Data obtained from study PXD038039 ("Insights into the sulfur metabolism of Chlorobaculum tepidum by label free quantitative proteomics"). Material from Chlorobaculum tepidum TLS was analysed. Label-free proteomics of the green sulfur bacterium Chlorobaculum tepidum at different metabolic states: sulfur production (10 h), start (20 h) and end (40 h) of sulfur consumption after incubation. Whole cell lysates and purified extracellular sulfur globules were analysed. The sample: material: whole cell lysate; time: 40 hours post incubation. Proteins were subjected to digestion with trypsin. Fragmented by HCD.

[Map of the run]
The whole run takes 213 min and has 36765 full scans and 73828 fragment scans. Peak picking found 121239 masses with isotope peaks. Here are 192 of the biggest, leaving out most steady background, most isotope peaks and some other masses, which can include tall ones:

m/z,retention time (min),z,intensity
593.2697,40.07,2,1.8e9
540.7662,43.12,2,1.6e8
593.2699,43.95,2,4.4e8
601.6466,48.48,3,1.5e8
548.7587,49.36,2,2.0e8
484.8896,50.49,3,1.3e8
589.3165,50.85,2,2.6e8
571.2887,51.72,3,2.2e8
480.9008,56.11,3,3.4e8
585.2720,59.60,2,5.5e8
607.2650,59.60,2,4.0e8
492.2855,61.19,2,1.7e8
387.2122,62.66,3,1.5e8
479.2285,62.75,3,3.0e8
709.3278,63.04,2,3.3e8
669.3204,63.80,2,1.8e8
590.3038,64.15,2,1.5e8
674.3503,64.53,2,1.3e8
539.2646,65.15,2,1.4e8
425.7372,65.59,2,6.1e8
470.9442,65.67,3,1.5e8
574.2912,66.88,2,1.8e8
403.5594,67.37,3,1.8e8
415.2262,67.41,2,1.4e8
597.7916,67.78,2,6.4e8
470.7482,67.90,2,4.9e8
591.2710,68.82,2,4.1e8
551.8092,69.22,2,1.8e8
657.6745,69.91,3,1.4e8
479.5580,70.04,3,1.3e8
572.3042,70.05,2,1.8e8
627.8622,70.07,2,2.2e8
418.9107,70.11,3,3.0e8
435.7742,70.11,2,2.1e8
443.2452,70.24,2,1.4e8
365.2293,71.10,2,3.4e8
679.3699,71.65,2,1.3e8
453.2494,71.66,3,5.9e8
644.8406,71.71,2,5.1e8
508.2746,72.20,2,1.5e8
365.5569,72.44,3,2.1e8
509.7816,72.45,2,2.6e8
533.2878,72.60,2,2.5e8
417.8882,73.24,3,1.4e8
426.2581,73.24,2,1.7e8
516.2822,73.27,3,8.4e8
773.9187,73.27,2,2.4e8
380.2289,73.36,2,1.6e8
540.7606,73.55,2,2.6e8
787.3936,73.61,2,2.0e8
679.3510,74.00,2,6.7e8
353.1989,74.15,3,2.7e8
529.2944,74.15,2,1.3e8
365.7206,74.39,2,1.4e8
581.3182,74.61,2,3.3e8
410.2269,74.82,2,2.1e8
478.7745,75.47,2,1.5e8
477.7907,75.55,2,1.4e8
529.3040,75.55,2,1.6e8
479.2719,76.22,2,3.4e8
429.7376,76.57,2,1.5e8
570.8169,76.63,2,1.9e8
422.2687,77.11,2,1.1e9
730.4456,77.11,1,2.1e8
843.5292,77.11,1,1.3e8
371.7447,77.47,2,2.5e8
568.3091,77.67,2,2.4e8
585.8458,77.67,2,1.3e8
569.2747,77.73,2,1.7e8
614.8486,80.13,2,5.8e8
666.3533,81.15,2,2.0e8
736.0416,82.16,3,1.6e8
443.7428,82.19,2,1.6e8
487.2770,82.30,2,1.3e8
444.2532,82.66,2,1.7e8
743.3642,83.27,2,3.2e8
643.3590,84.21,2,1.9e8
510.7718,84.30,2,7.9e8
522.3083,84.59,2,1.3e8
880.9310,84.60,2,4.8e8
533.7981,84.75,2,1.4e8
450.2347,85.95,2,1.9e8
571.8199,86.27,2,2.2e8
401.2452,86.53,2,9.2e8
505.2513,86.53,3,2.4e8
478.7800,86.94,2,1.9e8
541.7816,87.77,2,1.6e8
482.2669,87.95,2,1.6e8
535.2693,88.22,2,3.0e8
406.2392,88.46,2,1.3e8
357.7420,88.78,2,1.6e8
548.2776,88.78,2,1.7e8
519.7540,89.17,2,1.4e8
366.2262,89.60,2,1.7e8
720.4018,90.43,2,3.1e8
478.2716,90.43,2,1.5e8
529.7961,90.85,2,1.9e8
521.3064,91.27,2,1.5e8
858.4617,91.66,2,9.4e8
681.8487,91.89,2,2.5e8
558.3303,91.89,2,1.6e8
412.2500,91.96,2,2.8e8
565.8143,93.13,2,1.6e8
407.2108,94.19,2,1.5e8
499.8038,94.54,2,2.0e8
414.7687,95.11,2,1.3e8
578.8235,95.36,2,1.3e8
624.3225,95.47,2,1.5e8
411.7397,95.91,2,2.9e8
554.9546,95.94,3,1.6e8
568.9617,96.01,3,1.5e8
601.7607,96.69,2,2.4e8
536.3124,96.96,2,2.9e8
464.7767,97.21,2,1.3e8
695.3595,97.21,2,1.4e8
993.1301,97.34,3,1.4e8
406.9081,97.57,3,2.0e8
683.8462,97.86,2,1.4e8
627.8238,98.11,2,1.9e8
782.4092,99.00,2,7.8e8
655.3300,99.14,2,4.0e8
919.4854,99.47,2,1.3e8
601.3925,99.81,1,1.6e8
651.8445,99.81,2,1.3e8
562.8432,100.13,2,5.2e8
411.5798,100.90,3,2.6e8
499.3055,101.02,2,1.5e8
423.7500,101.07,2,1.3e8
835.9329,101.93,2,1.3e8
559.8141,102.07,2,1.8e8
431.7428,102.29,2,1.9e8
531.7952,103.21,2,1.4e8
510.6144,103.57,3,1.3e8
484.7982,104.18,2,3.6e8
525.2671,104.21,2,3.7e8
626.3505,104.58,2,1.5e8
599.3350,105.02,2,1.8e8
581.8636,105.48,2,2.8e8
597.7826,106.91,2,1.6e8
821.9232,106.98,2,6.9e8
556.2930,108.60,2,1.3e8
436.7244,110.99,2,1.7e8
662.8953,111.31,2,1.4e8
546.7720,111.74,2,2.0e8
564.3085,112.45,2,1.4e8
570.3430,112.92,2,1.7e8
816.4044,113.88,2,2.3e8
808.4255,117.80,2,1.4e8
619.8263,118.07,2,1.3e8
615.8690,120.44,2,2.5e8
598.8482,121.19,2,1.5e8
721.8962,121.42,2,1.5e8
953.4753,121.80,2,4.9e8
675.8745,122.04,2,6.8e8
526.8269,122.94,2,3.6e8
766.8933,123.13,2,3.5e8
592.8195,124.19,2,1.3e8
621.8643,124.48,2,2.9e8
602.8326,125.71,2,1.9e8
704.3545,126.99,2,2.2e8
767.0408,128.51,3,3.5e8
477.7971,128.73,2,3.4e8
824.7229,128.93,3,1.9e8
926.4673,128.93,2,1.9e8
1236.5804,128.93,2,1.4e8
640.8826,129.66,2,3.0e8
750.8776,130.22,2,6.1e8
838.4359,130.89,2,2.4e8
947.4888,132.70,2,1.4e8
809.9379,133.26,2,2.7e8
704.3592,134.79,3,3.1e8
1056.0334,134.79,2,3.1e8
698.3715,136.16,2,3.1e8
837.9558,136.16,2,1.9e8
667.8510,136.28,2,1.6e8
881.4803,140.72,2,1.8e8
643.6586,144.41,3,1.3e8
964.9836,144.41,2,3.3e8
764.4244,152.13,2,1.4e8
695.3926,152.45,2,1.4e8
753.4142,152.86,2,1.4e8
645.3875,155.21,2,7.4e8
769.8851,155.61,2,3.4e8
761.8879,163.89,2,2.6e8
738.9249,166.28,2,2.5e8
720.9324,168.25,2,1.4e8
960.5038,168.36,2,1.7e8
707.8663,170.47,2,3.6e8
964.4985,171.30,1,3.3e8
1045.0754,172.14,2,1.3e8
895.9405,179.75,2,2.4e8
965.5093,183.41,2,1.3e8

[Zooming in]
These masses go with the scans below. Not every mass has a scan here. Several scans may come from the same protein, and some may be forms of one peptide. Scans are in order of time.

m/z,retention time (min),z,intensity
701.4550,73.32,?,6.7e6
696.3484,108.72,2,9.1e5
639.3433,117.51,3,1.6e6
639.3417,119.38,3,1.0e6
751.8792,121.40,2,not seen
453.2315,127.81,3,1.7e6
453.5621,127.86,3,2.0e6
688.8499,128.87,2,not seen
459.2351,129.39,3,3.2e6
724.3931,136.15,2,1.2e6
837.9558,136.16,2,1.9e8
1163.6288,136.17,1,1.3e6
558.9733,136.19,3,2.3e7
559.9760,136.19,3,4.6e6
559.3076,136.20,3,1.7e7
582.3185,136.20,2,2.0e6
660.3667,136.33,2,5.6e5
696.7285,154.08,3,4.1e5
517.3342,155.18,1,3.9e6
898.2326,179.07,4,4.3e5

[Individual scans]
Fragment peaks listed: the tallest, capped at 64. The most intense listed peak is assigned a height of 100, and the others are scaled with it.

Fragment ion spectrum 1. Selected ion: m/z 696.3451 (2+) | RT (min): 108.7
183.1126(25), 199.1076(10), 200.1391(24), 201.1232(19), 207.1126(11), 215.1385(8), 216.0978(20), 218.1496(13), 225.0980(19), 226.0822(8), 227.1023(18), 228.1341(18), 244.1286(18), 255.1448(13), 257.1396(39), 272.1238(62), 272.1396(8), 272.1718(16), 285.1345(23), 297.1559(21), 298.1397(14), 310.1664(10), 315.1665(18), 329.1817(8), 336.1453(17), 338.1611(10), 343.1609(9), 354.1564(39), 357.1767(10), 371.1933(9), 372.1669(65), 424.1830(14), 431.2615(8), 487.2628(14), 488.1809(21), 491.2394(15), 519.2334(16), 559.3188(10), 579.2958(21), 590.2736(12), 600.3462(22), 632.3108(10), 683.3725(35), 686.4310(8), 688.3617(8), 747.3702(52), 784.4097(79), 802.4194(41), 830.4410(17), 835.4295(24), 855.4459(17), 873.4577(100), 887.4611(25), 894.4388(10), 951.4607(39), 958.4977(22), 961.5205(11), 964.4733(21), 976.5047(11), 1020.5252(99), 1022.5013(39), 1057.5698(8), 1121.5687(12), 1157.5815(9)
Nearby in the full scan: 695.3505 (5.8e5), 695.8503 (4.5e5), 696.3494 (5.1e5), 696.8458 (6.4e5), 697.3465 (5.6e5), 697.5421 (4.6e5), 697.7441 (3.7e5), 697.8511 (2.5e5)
Putative IDs:
* FSHFAW[Oxidation]LNTPR (good)
Fragment ions: 207.1126 a2 | 255.1448 y2-NH3 | 272.1718 y2 | 329.1817 LNT internal | 354.1564 b3-H2O | 372.1669 b3 | 487.2628 y4 | 491.2394 a4 | 519.2334 b4 | 579.2958 y9 2+ | 590.2736 b5 | 600.3462 y5 | 784.4097 y6-H2O | 802.4194 y6 | 855.4459 y7-H2O | 873.4577 y7 | 1020.5252 y8 | 1157.5815 y9

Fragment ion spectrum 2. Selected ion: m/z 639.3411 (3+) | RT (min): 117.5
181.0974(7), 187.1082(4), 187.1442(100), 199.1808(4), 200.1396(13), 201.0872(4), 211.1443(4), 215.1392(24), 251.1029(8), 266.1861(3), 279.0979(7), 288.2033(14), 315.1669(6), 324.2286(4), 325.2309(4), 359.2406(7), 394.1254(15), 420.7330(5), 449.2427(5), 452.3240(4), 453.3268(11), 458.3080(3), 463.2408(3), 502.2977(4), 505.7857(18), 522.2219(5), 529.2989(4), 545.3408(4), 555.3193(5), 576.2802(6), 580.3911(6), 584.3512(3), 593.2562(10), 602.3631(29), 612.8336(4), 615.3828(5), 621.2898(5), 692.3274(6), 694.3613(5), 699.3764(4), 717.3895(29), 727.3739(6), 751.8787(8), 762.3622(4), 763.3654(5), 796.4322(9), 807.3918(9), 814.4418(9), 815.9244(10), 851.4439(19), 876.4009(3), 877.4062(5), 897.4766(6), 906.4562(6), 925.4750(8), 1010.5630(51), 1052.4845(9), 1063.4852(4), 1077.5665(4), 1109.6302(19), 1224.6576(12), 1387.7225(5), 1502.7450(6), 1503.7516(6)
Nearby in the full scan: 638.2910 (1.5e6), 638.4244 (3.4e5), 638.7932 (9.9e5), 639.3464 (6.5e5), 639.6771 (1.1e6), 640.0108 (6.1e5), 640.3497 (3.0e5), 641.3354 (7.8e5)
Putative IDs:
* TIAKDYDVLT[Dehydrated]PDGSVALR (good)
Fragment ions: 181.0974 T[Dehydrated]P internal | 187.1082 SV internal | 187.1442 a2 | 200.1396 AK internal | 215.1392 b2 | 251.1029 DY-CO internal | 279.0979 DY internal | 288.2033 y2 | 315.1669 AKD internal | 359.2406 y3 | 394.1254 DYD internal | 449.2427 y9 2+ | 458.3080 y4 | 505.7857 y10 2+ | 522.2219 KDYD internal | 529.2989 b5 | 545.3408 y5 | 555.3193 y11 2+ | 584.3512 y6-H2O | 602.3631 y6 | 612.8336 y12 2+ | 694.3613 y13 2+ | 699.3764 y7-H2O | 717.3895 y7 | 751.8787 y14 2+ | 796.4322 y8-H2O | 807.3918 b7 | 814.4418 y8 | 815.9244 y15 2+ | 851.4439 y16 2+ | 897.4766 y9 | 906.4562 b8 | 1010.5630 y10 | 1109.6302 y11 | 1224.6576 y12 | 1387.7225 y13 | 1502.7450 y14 | 1503.7516 y14 isotope

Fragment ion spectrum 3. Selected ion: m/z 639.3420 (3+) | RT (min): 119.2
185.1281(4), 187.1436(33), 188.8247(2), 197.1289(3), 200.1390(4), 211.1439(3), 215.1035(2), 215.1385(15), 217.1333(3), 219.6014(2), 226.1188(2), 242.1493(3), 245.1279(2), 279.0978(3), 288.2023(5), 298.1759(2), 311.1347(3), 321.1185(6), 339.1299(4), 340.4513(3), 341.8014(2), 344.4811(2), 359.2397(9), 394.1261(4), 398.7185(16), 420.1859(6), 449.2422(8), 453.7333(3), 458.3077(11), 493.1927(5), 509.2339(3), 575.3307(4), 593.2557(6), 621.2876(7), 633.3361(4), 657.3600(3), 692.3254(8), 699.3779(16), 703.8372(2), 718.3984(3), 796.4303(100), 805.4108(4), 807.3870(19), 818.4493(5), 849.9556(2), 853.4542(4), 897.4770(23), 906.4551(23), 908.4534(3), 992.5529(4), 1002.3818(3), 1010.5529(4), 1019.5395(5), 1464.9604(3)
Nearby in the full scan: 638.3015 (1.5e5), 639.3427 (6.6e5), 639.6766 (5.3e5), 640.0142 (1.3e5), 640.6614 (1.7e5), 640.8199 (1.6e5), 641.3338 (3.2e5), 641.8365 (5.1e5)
The same precursor as scan 2, but 2 min later. A modification may sit on another residue here, which would move the fragments between the two sites. Shared peaks include scan 2's b7, b8, y2, y3, y4, y9, y9 2+ and y10.
Putative IDs:
* TIAKDYDVLTPD[Dehydrated]GSVALR (tentative)
* TIAKDYDVLTPDGS[Dehydrated]VALR (speculative)
Fragment ions for the leading candidate: 185.1281 IA internal | 187.1436 a2 | 197.1289 b2-H2O | 200.1390 AK internal | 215.1035 DV internal | 215.1385 b2 | 279.0978 DY internal | 288.2023 y2 | 339.1299 PD[Dehydrated]GS internal | 359.2397 y3 | 394.1261 DYD internal | 398.7185 y8 2+ | 449.2422 y9 2+ | 453.7333 b8 2+ | 458.3077 y4 | 493.1927 DYDV internal | 509.2339 PD[Dehydrated]GSVA internal | 633.3361 p-H2O 3+ | 699.3779 y7 | 796.4303 y8 | 807.3870 b7 | 897.4770 y9 | 906.4551 b8 | 992.5529 y10-H2O | 1010.5529 y10 | 1019.5395 b9

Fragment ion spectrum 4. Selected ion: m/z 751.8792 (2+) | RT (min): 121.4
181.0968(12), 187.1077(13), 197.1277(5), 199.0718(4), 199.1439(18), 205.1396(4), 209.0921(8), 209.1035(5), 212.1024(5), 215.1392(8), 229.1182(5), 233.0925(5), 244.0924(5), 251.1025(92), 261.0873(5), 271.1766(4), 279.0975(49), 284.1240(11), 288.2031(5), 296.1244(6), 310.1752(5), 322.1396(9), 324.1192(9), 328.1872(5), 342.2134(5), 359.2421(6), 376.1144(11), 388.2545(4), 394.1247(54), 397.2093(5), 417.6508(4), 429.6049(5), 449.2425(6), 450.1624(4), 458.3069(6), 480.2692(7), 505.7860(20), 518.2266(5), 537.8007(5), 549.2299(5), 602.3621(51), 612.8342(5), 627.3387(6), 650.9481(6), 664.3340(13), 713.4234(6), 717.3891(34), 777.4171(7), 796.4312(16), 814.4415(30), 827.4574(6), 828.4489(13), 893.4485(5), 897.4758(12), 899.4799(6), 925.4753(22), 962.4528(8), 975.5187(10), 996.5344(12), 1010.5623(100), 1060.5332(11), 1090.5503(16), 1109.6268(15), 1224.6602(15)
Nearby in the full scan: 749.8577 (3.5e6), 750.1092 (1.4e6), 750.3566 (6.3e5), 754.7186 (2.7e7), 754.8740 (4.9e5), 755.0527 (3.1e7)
Relative to scan 2, the neutral mass is about 413.26 Da lighter. Shared peaks include scan 2's y8, y9, y9 2+, y10, y10 2+, y11, y12 and y12 2+. Moved by the same mass: that scan's b7 to 394.1247 (b3 here).
Putative IDs:
* DYDVLT[Dehydrated]PDGSVALR (good)
Fragment ions: 181.0968 T[Dehydrated]P internal | 187.1077 SV internal | 197.1277 LT[Dehydrated] internal | 251.1025 a2 | 261.0873 b2-H2O | 271.1766 y2-NH3 | 279.0975 b2 | 288.2031 y2 | 296.1244 T[Dehydrated]PD internal | 328.1872 DVL internal | 342.2134 y3-NH3 | 359.2421 y3 | 376.1144 b3-H2O | 394.1247 b3 | 449.2425 y9 2+ | 458.3069 y4 | 505.7860 y10 2+ | 602.3621 y6 | 612.8342 y12 2+ | 717.3891 y7 | 796.4312 y8-H2O | 814.4415 y8 | 897.4758 y9 | 1010.5623 y10 | 1109.6268 y11 | 1224.6602 y12

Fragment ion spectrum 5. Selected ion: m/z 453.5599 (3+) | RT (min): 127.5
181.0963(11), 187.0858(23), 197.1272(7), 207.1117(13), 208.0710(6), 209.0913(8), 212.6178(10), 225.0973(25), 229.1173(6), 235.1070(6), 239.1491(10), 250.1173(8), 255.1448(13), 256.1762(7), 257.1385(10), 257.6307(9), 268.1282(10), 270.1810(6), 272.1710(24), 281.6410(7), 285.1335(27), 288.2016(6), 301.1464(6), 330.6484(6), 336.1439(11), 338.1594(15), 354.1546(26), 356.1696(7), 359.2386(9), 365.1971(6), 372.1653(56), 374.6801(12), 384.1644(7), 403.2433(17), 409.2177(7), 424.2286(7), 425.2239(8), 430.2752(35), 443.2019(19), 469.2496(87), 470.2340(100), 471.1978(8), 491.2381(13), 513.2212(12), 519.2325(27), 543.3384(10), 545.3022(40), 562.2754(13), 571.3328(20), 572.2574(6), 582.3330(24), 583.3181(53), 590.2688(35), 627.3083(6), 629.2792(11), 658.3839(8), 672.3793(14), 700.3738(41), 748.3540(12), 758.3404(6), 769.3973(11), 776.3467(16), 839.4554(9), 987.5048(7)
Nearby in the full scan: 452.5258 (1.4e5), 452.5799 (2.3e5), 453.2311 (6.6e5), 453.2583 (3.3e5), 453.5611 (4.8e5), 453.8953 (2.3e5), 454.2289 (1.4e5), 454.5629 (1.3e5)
Against scan 1, the neutral mass is about 33.02 Da lighter. Shared peaks include scan 1's b3, b4, b5 and y2. Shifted by that mass: that scan's y6 to 769.3973, y8 to 987.5048.
Putative IDs:
* FSHFAWLN[Ammonia-loss]TPR (fair)
Fragment ions: 207.1117 a2 | 235.1070 b2 | 255.1448 y2-NH3 | 272.1710 y2 | 354.1546 b3-H2O | 356.1696 HFA internal | 372.1653 b3 | 443.2019 SHFA internal | 470.2340 y4 | 491.2381 a4 | 519.2325 b4 | 562.2754 a5 | 572.2574 b5-H2O | 583.3181 y5 | 590.2688 b5 | 748.3540 a6 | 758.3404 b6-H2O | 769.3973 y6 | 776.3467 b6 | 987.5048 y8

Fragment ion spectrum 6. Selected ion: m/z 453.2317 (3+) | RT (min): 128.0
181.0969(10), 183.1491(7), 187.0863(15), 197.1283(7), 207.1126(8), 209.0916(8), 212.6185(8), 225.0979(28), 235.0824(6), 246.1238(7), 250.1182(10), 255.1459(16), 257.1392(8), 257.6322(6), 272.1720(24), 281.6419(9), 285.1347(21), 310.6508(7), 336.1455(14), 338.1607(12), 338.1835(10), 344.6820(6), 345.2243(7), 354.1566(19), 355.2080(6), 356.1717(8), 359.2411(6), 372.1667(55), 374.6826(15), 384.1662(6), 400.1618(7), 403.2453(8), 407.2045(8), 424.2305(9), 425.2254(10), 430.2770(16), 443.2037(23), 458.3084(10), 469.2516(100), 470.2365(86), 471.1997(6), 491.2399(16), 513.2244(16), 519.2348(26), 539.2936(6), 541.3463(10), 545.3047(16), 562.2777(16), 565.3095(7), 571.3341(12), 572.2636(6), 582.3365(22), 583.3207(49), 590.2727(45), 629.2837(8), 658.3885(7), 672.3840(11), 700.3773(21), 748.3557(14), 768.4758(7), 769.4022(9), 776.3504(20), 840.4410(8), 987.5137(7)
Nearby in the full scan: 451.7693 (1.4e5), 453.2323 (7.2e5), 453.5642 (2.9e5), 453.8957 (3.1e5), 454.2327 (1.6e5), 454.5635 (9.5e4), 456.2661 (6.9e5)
Compared with scan 1, this peptide measures about 34.00 Da lighter. Shared peaks include that scan's b3, b4, b5 and y2.
Putative IDs:
* FSHFAWLNT[Dehydrated]PR (good)
Fragment ions: 207.1126 a2 | 255.1459 y2-NH3 | 272.1720 y2 | 338.1835 y3-NH3 | 354.1566 b3-H2O | 355.2080 y3 | 356.1717 HFA internal | 372.1667 b3 | 443.2037 SHFA internal | 469.2516 y4 | 491.2399 a4 | 519.2348 b4 | 562.2777 a5 | 565.3095 y5-NH3 | 572.2636 b5-H2O | 582.3365 y5 | 590.2727 b5 | 748.3557 a6 | 776.3504 b6

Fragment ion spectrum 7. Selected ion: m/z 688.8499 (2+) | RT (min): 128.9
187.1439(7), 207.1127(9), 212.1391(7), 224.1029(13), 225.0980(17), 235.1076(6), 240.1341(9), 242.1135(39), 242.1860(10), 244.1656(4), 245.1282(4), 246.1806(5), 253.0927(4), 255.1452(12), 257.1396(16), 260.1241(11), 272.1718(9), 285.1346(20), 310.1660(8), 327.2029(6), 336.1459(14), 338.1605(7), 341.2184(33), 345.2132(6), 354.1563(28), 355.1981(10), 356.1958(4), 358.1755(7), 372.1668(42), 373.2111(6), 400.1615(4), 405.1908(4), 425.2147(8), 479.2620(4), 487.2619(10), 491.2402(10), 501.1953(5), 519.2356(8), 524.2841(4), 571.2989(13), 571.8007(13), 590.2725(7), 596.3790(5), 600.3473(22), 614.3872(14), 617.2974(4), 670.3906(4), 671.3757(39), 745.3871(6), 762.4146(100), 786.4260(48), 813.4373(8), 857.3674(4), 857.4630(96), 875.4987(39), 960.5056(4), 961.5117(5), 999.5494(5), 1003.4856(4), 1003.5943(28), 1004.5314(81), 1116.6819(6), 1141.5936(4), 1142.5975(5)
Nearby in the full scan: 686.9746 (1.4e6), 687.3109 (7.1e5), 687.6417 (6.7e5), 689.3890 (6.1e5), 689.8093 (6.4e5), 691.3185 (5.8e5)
Putative IDs:
* FSHFAWLNTPR isolated at M+1 (firm)
Fragment ions: 207.1127 a2 | 225.0980 SH internal | 235.1076 b2 | 255.1452 y2-NH3 | 257.1396 HF-CO internal | 272.1718 y2 | 285.1346 HF internal | 354.1563 b3-H2O | 356.1958 y3-NH3 | 372.1668 b3 | 405.1908 FAW internal | 487.2619 y4 | 491.2402 a4 | 519.2356 b4 | 571.2989 y9 2+ | 571.8007 y9 2+ isotope | 590.2725 b5 | 600.3473 y5 | 786.4260 y6 | 857.4630 y7 | 1003.4856 b8 | 1004.5314 y8 | 1141.5936 y9 | 1142.5975 y9 isotope

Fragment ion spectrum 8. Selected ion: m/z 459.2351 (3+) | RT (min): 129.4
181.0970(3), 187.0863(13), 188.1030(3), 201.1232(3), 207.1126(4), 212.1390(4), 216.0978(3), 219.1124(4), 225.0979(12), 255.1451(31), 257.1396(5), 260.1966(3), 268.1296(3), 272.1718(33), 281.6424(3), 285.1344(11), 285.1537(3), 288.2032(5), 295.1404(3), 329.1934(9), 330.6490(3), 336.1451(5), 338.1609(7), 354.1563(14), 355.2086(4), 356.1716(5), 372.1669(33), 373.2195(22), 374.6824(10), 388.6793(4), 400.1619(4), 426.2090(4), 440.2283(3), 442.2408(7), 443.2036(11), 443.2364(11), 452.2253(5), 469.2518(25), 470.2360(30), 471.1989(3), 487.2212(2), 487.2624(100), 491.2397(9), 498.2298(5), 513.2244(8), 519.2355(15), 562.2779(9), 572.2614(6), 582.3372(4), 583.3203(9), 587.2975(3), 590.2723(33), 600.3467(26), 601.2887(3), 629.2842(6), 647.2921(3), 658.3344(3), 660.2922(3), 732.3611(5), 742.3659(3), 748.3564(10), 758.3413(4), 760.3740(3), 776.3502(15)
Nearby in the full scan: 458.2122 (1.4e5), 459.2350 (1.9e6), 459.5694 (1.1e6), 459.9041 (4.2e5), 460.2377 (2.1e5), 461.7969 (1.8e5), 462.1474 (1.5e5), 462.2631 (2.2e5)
Compared with scan 1, this peptide measures about 15.99 Da lighter. The peaks in common include scan 1's b3, b4, b5, y2, y4 and y5.
Putative IDs:
* FSHFAWLNTPR (firm)
Fragment ions: 188.1030 NT-CO internal | 207.1126 a2 | 216.0978 NT internal | 219.1124 FA internal | 225.0979 SH internal | 255.1451 y2-NH3 | 257.1396 HF-CO internal | 272.1718 y2 | 285.1344 HF internal | 354.1563 b3-H2O | 355.2086 y3-H2O | 356.1716 HFA internal | 372.1669 b3 | 373.2195 y3 | 388.6793 b6 2+ | 443.2036 SHFA internal | 469.2518 y4-H2O | 470.2360 y4-NH3 | 487.2624 y4 | 491.2397 a4 | 519.2355 b4 | 562.2779 a5 | 572.2614 b5-H2O | 582.3372 y5-H2O | 583.3203 y5-NH3 | 590.2723 b5 | 600.3467 y5 | 601.2887 b10 2+ | 748.3564 a6 | 758.3413 b6-H2O | 776.3502 b6

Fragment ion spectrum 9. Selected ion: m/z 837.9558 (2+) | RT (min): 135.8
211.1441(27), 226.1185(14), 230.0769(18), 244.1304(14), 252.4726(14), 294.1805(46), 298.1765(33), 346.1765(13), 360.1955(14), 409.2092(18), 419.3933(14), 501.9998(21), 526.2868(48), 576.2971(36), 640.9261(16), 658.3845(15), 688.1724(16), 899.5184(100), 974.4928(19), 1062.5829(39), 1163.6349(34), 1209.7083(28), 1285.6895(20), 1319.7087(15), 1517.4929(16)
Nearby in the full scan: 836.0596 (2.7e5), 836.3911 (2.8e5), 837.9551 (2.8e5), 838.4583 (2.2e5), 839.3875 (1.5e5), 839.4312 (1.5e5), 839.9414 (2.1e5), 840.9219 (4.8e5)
Putative IDs:
* GGIQGVTYPLISDINK (good)
Fragment ions: 244.1304 y2-NH3 | 526.2868 PLISD internal | 576.2971 y5 | 899.5184 y8 | 1062.5829 y9 | 1163.6349 y10 | 1319.7087 y12

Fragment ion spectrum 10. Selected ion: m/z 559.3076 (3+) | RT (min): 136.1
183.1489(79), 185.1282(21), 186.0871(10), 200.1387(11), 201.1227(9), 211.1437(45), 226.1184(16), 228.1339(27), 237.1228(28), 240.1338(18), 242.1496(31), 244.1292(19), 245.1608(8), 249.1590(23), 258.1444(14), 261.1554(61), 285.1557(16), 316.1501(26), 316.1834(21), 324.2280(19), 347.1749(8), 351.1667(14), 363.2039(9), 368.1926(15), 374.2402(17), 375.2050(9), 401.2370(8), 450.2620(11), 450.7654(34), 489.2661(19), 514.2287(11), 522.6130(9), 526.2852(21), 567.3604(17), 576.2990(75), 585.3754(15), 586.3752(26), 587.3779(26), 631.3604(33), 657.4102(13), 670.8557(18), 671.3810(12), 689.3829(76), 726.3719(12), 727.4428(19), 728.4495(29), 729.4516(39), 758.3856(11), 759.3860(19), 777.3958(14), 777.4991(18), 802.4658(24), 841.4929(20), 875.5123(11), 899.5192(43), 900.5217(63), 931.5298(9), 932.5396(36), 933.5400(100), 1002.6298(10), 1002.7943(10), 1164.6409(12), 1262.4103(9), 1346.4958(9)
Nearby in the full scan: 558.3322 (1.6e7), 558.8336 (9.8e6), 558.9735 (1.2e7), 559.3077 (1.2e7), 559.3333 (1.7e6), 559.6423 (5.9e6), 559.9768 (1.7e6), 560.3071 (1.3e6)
Putative IDs:
* GGIQGVTYPLISDINK isolated at M+1 (firm)
Fragment ions: 200.1387 a3 | 228.1339 b3 | 240.1338 GVT-H2O internal | 244.1292 y2-NH3 | 258.1444 GVT internal | 261.1554 y2 | 285.1557 QGV internal | 316.1501 ISD internal | 324.2280 PLI internal | 374.2402 y3 | 450.2620 y8 2+ | 450.7654 y8 2+ isotope | 489.2661 y4 | 526.2852 PLISD internal | 576.2990 y5 | 689.3829 y6 | 758.3856 b8-H2O | 759.3860 b8-H2O isotope | 802.4658 y7 | 899.5192 y8 | 900.5217 y8 isotope

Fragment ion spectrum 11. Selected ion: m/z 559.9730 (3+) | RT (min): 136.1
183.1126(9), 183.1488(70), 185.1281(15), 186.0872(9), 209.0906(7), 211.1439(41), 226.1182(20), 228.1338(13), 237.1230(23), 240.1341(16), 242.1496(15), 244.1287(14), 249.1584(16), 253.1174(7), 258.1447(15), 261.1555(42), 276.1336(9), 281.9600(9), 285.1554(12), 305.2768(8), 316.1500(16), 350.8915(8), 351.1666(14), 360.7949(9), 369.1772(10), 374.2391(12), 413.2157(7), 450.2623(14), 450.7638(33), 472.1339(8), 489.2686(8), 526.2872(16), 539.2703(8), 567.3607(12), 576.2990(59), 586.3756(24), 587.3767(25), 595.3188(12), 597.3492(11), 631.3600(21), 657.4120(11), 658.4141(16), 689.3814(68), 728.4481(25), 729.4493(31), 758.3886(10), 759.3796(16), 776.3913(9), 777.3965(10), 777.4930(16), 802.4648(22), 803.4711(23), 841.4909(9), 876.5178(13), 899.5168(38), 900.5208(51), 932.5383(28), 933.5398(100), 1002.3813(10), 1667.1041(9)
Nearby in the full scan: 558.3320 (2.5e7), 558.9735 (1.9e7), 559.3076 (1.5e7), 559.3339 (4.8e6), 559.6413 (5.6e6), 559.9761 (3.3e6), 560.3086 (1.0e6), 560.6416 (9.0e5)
Putative IDs:
* GGIQGVTYPLISDINK isolated at M+3 (good)
Fragment ions: 228.1338 b3 | 240.1341 GVT-H2O internal | 244.1287 y2-NH3 | 258.1447 GVT internal | 261.1555 y2 | 285.1554 QGV internal | 316.1500 ISD internal | 374.2391 y3 | 413.2157 b5 | 450.2623 y8 2+ | 450.7638 y8 2+ isotope | 489.2686 y4 | 526.2872 PLISD internal | 576.2990 y5 | 595.3188 b7-H2O | 689.3814 y6 | 758.3886 b8-H2O | 776.3913 b8 | 777.3965 b8 isotope | 802.4648 y7 | 803.4711 y7 isotope | 899.5168 y8 | 900.5208 y8 isotope

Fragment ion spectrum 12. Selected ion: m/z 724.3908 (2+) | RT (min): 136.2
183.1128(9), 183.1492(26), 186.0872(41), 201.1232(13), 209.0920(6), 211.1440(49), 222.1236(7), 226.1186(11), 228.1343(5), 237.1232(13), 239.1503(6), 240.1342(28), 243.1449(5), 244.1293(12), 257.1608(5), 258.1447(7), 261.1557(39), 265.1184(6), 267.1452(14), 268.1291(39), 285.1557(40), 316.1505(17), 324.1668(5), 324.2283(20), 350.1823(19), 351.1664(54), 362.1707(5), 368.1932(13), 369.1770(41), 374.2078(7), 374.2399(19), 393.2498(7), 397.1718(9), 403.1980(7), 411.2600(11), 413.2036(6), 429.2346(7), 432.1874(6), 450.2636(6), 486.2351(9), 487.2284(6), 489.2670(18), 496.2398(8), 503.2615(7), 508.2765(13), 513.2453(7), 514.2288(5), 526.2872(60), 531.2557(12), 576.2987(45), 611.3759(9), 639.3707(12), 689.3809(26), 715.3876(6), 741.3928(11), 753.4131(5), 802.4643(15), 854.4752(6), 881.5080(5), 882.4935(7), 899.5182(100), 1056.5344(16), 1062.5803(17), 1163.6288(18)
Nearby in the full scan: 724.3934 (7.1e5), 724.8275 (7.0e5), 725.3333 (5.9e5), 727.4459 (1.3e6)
Compared with scan 9, the neutral mass is about 227.13 Da lighter. The two peak together, so the shorter may have broken off the longer in the ion source. The peaks in common include that scan's y5, y8, y9 and y10.
Putative IDs:
* QGVTYPLISDINK (firm)
Fragment ions: 183.1128 VT-H2O internal | 183.1492 PL-CO internal | 186.0872 b2 | 201.1232 VT internal | 211.1440 PL internal | 228.1343 IN internal | 237.1232 TY-CO internal | 240.1342 GVT-H2O internal | 243.1449 y2-H2O | 244.1293 y2-NH3 | 257.1608 a3 | 258.1447 GVT internal | 261.1557 y2 | 265.1184 TY internal | 267.1452 b3-H2O | 268.1291 b3-NH3 | 285.1557 b3 | 316.1505 ISD internal | 324.2283 PLI internal | 362.1707 TYP internal | 368.1932 b4-H2O | 369.1770 b4-NH3 | 374.2078 YPL internal | 374.2399 y3 | 411.2600 PLIS internal | 429.2346 LISD internal | 450.2636 y8 2+ | 489.2670 y4 | 526.2872 PLISD internal | 531.2557 b5-H2O | 576.2987 y5 | 639.3707 PLISDI internal | 689.3809 y6 | 715.3876 p-H2O 2+ | 741.3928 b7-H2O | 802.4643 y7 | 854.4752 b8-H2O | 881.5080 y8-H2O | 882.4935 y8-NH3 | 899.5182 y8 | 1056.5344 b10-H2O | 1062.5803 y9 | 1163.6288 y10

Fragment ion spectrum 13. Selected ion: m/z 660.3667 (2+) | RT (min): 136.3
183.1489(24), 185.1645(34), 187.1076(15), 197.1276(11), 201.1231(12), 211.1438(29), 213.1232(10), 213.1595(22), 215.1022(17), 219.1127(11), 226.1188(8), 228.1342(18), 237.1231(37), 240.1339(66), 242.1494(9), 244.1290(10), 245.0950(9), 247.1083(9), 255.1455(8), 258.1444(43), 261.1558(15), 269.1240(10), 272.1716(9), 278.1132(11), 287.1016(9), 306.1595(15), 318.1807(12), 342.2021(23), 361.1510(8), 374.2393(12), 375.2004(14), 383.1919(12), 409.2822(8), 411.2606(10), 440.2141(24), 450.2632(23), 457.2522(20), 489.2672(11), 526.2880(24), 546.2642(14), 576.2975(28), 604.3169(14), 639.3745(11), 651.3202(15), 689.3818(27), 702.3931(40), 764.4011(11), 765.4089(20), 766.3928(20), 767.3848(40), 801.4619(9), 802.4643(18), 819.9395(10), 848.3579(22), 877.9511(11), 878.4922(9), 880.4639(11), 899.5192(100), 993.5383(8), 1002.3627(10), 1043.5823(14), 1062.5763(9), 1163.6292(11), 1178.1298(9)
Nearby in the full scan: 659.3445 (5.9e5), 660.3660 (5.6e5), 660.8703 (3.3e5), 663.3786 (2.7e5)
Against scan 12, the neutral mass is about 128.05 Da lighter. Recurring here: that scan's y4, y5, y6, y7, y8, y8 2+, y9 and y10.
Putative IDs:
* GVTYPLISDINK (firm)
Fragment ions: 240.1339 b3-H2O | 244.1290 y2-NH3 | 258.1444 b3 | 261.1558 y2 | 374.2393 y3 | 411.2606 PLIS internal | 450.2632 y8 2+ | 489.2672 y4 | 526.2880 PLISD internal | 576.2975 y5 | 639.3745 PLISDI internal | 689.3818 y6 | 802.4643 y7 | 899.5192 y8 | 1062.5763 y9 | 1163.6292 y10

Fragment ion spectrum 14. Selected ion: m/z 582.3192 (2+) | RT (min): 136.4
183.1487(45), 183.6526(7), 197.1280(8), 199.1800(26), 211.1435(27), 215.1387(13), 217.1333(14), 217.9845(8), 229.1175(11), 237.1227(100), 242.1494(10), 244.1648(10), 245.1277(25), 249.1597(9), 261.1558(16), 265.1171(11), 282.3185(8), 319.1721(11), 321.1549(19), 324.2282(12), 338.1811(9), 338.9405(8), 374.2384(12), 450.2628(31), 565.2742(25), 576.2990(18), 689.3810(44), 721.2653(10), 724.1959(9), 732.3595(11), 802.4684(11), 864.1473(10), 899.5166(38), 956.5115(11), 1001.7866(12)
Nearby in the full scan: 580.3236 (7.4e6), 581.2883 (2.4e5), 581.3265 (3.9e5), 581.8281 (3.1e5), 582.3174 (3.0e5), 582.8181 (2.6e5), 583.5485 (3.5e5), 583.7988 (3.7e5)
Relative to scan 13, this peptide measures about 156.10 Da lighter. Recurring here: scan 13's y2, y3, y5, y6, y7, y8 and y8 2+.
Putative IDs:
* TYPLISDINK (firm)
Fragment ions: 183.1487 PL-CO internal | 211.1435 PL internal | 229.1175 DI internal | 237.1227 a2 | 261.1558 y2 | 265.1171 b2 | 324.2282 PLI internal | 374.2384 y3 | 450.2628 y8 2+ | 576.2990 y5 | 689.3810 y6 | 802.4684 y7 | 899.5166 y8

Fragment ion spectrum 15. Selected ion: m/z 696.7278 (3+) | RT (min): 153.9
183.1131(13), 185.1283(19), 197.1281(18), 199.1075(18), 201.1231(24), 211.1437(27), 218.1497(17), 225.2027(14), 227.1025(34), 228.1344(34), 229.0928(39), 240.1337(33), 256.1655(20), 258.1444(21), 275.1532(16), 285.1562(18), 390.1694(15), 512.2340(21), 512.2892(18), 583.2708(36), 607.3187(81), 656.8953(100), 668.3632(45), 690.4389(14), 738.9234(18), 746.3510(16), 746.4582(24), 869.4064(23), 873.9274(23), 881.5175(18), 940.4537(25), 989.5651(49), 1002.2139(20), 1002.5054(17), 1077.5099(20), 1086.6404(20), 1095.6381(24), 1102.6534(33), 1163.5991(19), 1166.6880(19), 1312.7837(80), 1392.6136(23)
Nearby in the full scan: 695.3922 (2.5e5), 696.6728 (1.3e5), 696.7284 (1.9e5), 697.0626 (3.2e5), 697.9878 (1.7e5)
Putative IDs:
* GGIQGVTYPLISDINKTIAK (good)
Fragment ions: 201.1231 y2-NH3 | 218.1497 y2 | 228.1344 b3 | 240.1337 GVT-H2O internal | 258.1444 GVT internal | 285.1562 QGV internal | 512.2892 b6 | 656.8953 y12 2+ | 989.5651 y9 | 1102.6534 y10 | 1312.7837 y12

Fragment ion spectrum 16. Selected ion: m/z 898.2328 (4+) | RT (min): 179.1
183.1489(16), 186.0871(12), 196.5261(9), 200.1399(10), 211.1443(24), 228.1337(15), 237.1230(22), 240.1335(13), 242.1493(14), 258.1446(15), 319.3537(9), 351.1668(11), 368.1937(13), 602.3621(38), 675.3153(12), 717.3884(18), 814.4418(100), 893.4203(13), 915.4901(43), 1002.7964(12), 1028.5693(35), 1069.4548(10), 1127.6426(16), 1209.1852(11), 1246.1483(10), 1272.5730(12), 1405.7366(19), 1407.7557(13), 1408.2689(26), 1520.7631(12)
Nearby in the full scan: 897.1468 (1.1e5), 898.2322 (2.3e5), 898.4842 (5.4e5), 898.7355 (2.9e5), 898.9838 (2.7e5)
Compared with scan 2, the neutral mass is about 1673.90 Da heavier. Recurring here: that scan's y6, y7 and y8.
Putative IDs:
* GGIQGVTYPLISDINKTIAKDYDVLTPDGSVALR (good)
Fragment ions: 183.1489 PL-CO internal | 186.0871 QG internal | 200.1399 a3 | 211.1443 PL internal | 228.1337 b3 | 240.1335 GVT-H2O internal | 242.1493 IQ internal | 258.1446 GVT internal | 602.3621 y6 | 717.3884 y7 | 814.4418 y8 | 915.4901 y9 | 1028.5693 y10 | 1127.6426 y11 | 1246.1483 y23 2+ | 1405.7366 y13 | 1407.7557 y26 2+ | 1408.2689 y26 2+ isotope | 1520.7631 y14

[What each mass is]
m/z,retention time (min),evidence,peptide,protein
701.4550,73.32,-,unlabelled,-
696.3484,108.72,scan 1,FSHFAW[Oxidation]LNTPR,Thioredoxin peroxidase (Q8KCD0)
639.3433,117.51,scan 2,TIAKDYDVLT[Dehydrated]PDGSVALR,Thioredoxin peroxidase (Q8KCD0)
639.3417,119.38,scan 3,TIAKDYDVLTPD[Dehydrated]GSVALR (site uncertain),Thioredoxin peroxidase (Q8KCD0)
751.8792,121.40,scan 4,DYDVLT[Dehydrated]PDGSVALR,Thioredoxin peroxidase (Q8KCD0)
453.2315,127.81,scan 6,FSHFAWLNT[Dehydrated]PR,Thioredoxin peroxidase (Q8KCD0)
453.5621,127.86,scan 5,FSHFAWLN[Ammonia-loss]TPR (uncertain),"Thioredoxin peroxidase (Q8KCD0), if the peptide is right"
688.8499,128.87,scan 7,FSHFAWLNTPR isolated at M+1,Thioredoxin peroxidase (Q8KCD0)
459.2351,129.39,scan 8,FSHFAWLNTPR,Thioredoxin peroxidase (Q8KCD0)
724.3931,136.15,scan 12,QGVTYPLISDINK,Thioredoxin peroxidase (Q8KCD0)
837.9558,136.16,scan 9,GGIQGVTYPLISDINK,Thioredoxin peroxidase (Q8KCD0)
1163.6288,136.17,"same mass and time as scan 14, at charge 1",TYPLISDINK,Thioredoxin peroxidase (Q8KCD0)
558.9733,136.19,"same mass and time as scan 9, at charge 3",GGIQGVTYPLISDINK,Thioredoxin peroxidase (Q8KCD0)
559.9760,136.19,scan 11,GGIQGVTYPLISDINK isolated at M+3,Thioredoxin peroxidase (Q8KCD0)
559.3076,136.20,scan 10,GGIQGVTYPLISDINK isolated at M+1,Thioredoxin peroxidase (Q8KCD0)
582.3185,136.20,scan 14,TYPLISDINK,Thioredoxin peroxidase (Q8KCD0)
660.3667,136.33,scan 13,GVTYPLISDINK,Thioredoxin peroxidase (Q8KCD0)
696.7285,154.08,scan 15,GGIQGVTYPLISDINKTIAK,Thioredoxin peroxidase (Q8KCD0)
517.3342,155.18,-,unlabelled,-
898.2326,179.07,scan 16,GGIQGVTYPLISDINKTIAKDYDVLTPDGSVALR,Thioredoxin peroxidase (Q8KCD0)

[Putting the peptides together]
- Scans 1, 2, 3, 4, 6, 7, 8, 9, 10, 11, 12, 13, 14, 15 and 16: 9 peptides of Thioredoxin peroxidase (CT1492, Q8KCD0). These scans cover residues 80-90 and 93-126 of its 195 residues. Scan 5 may belong here too.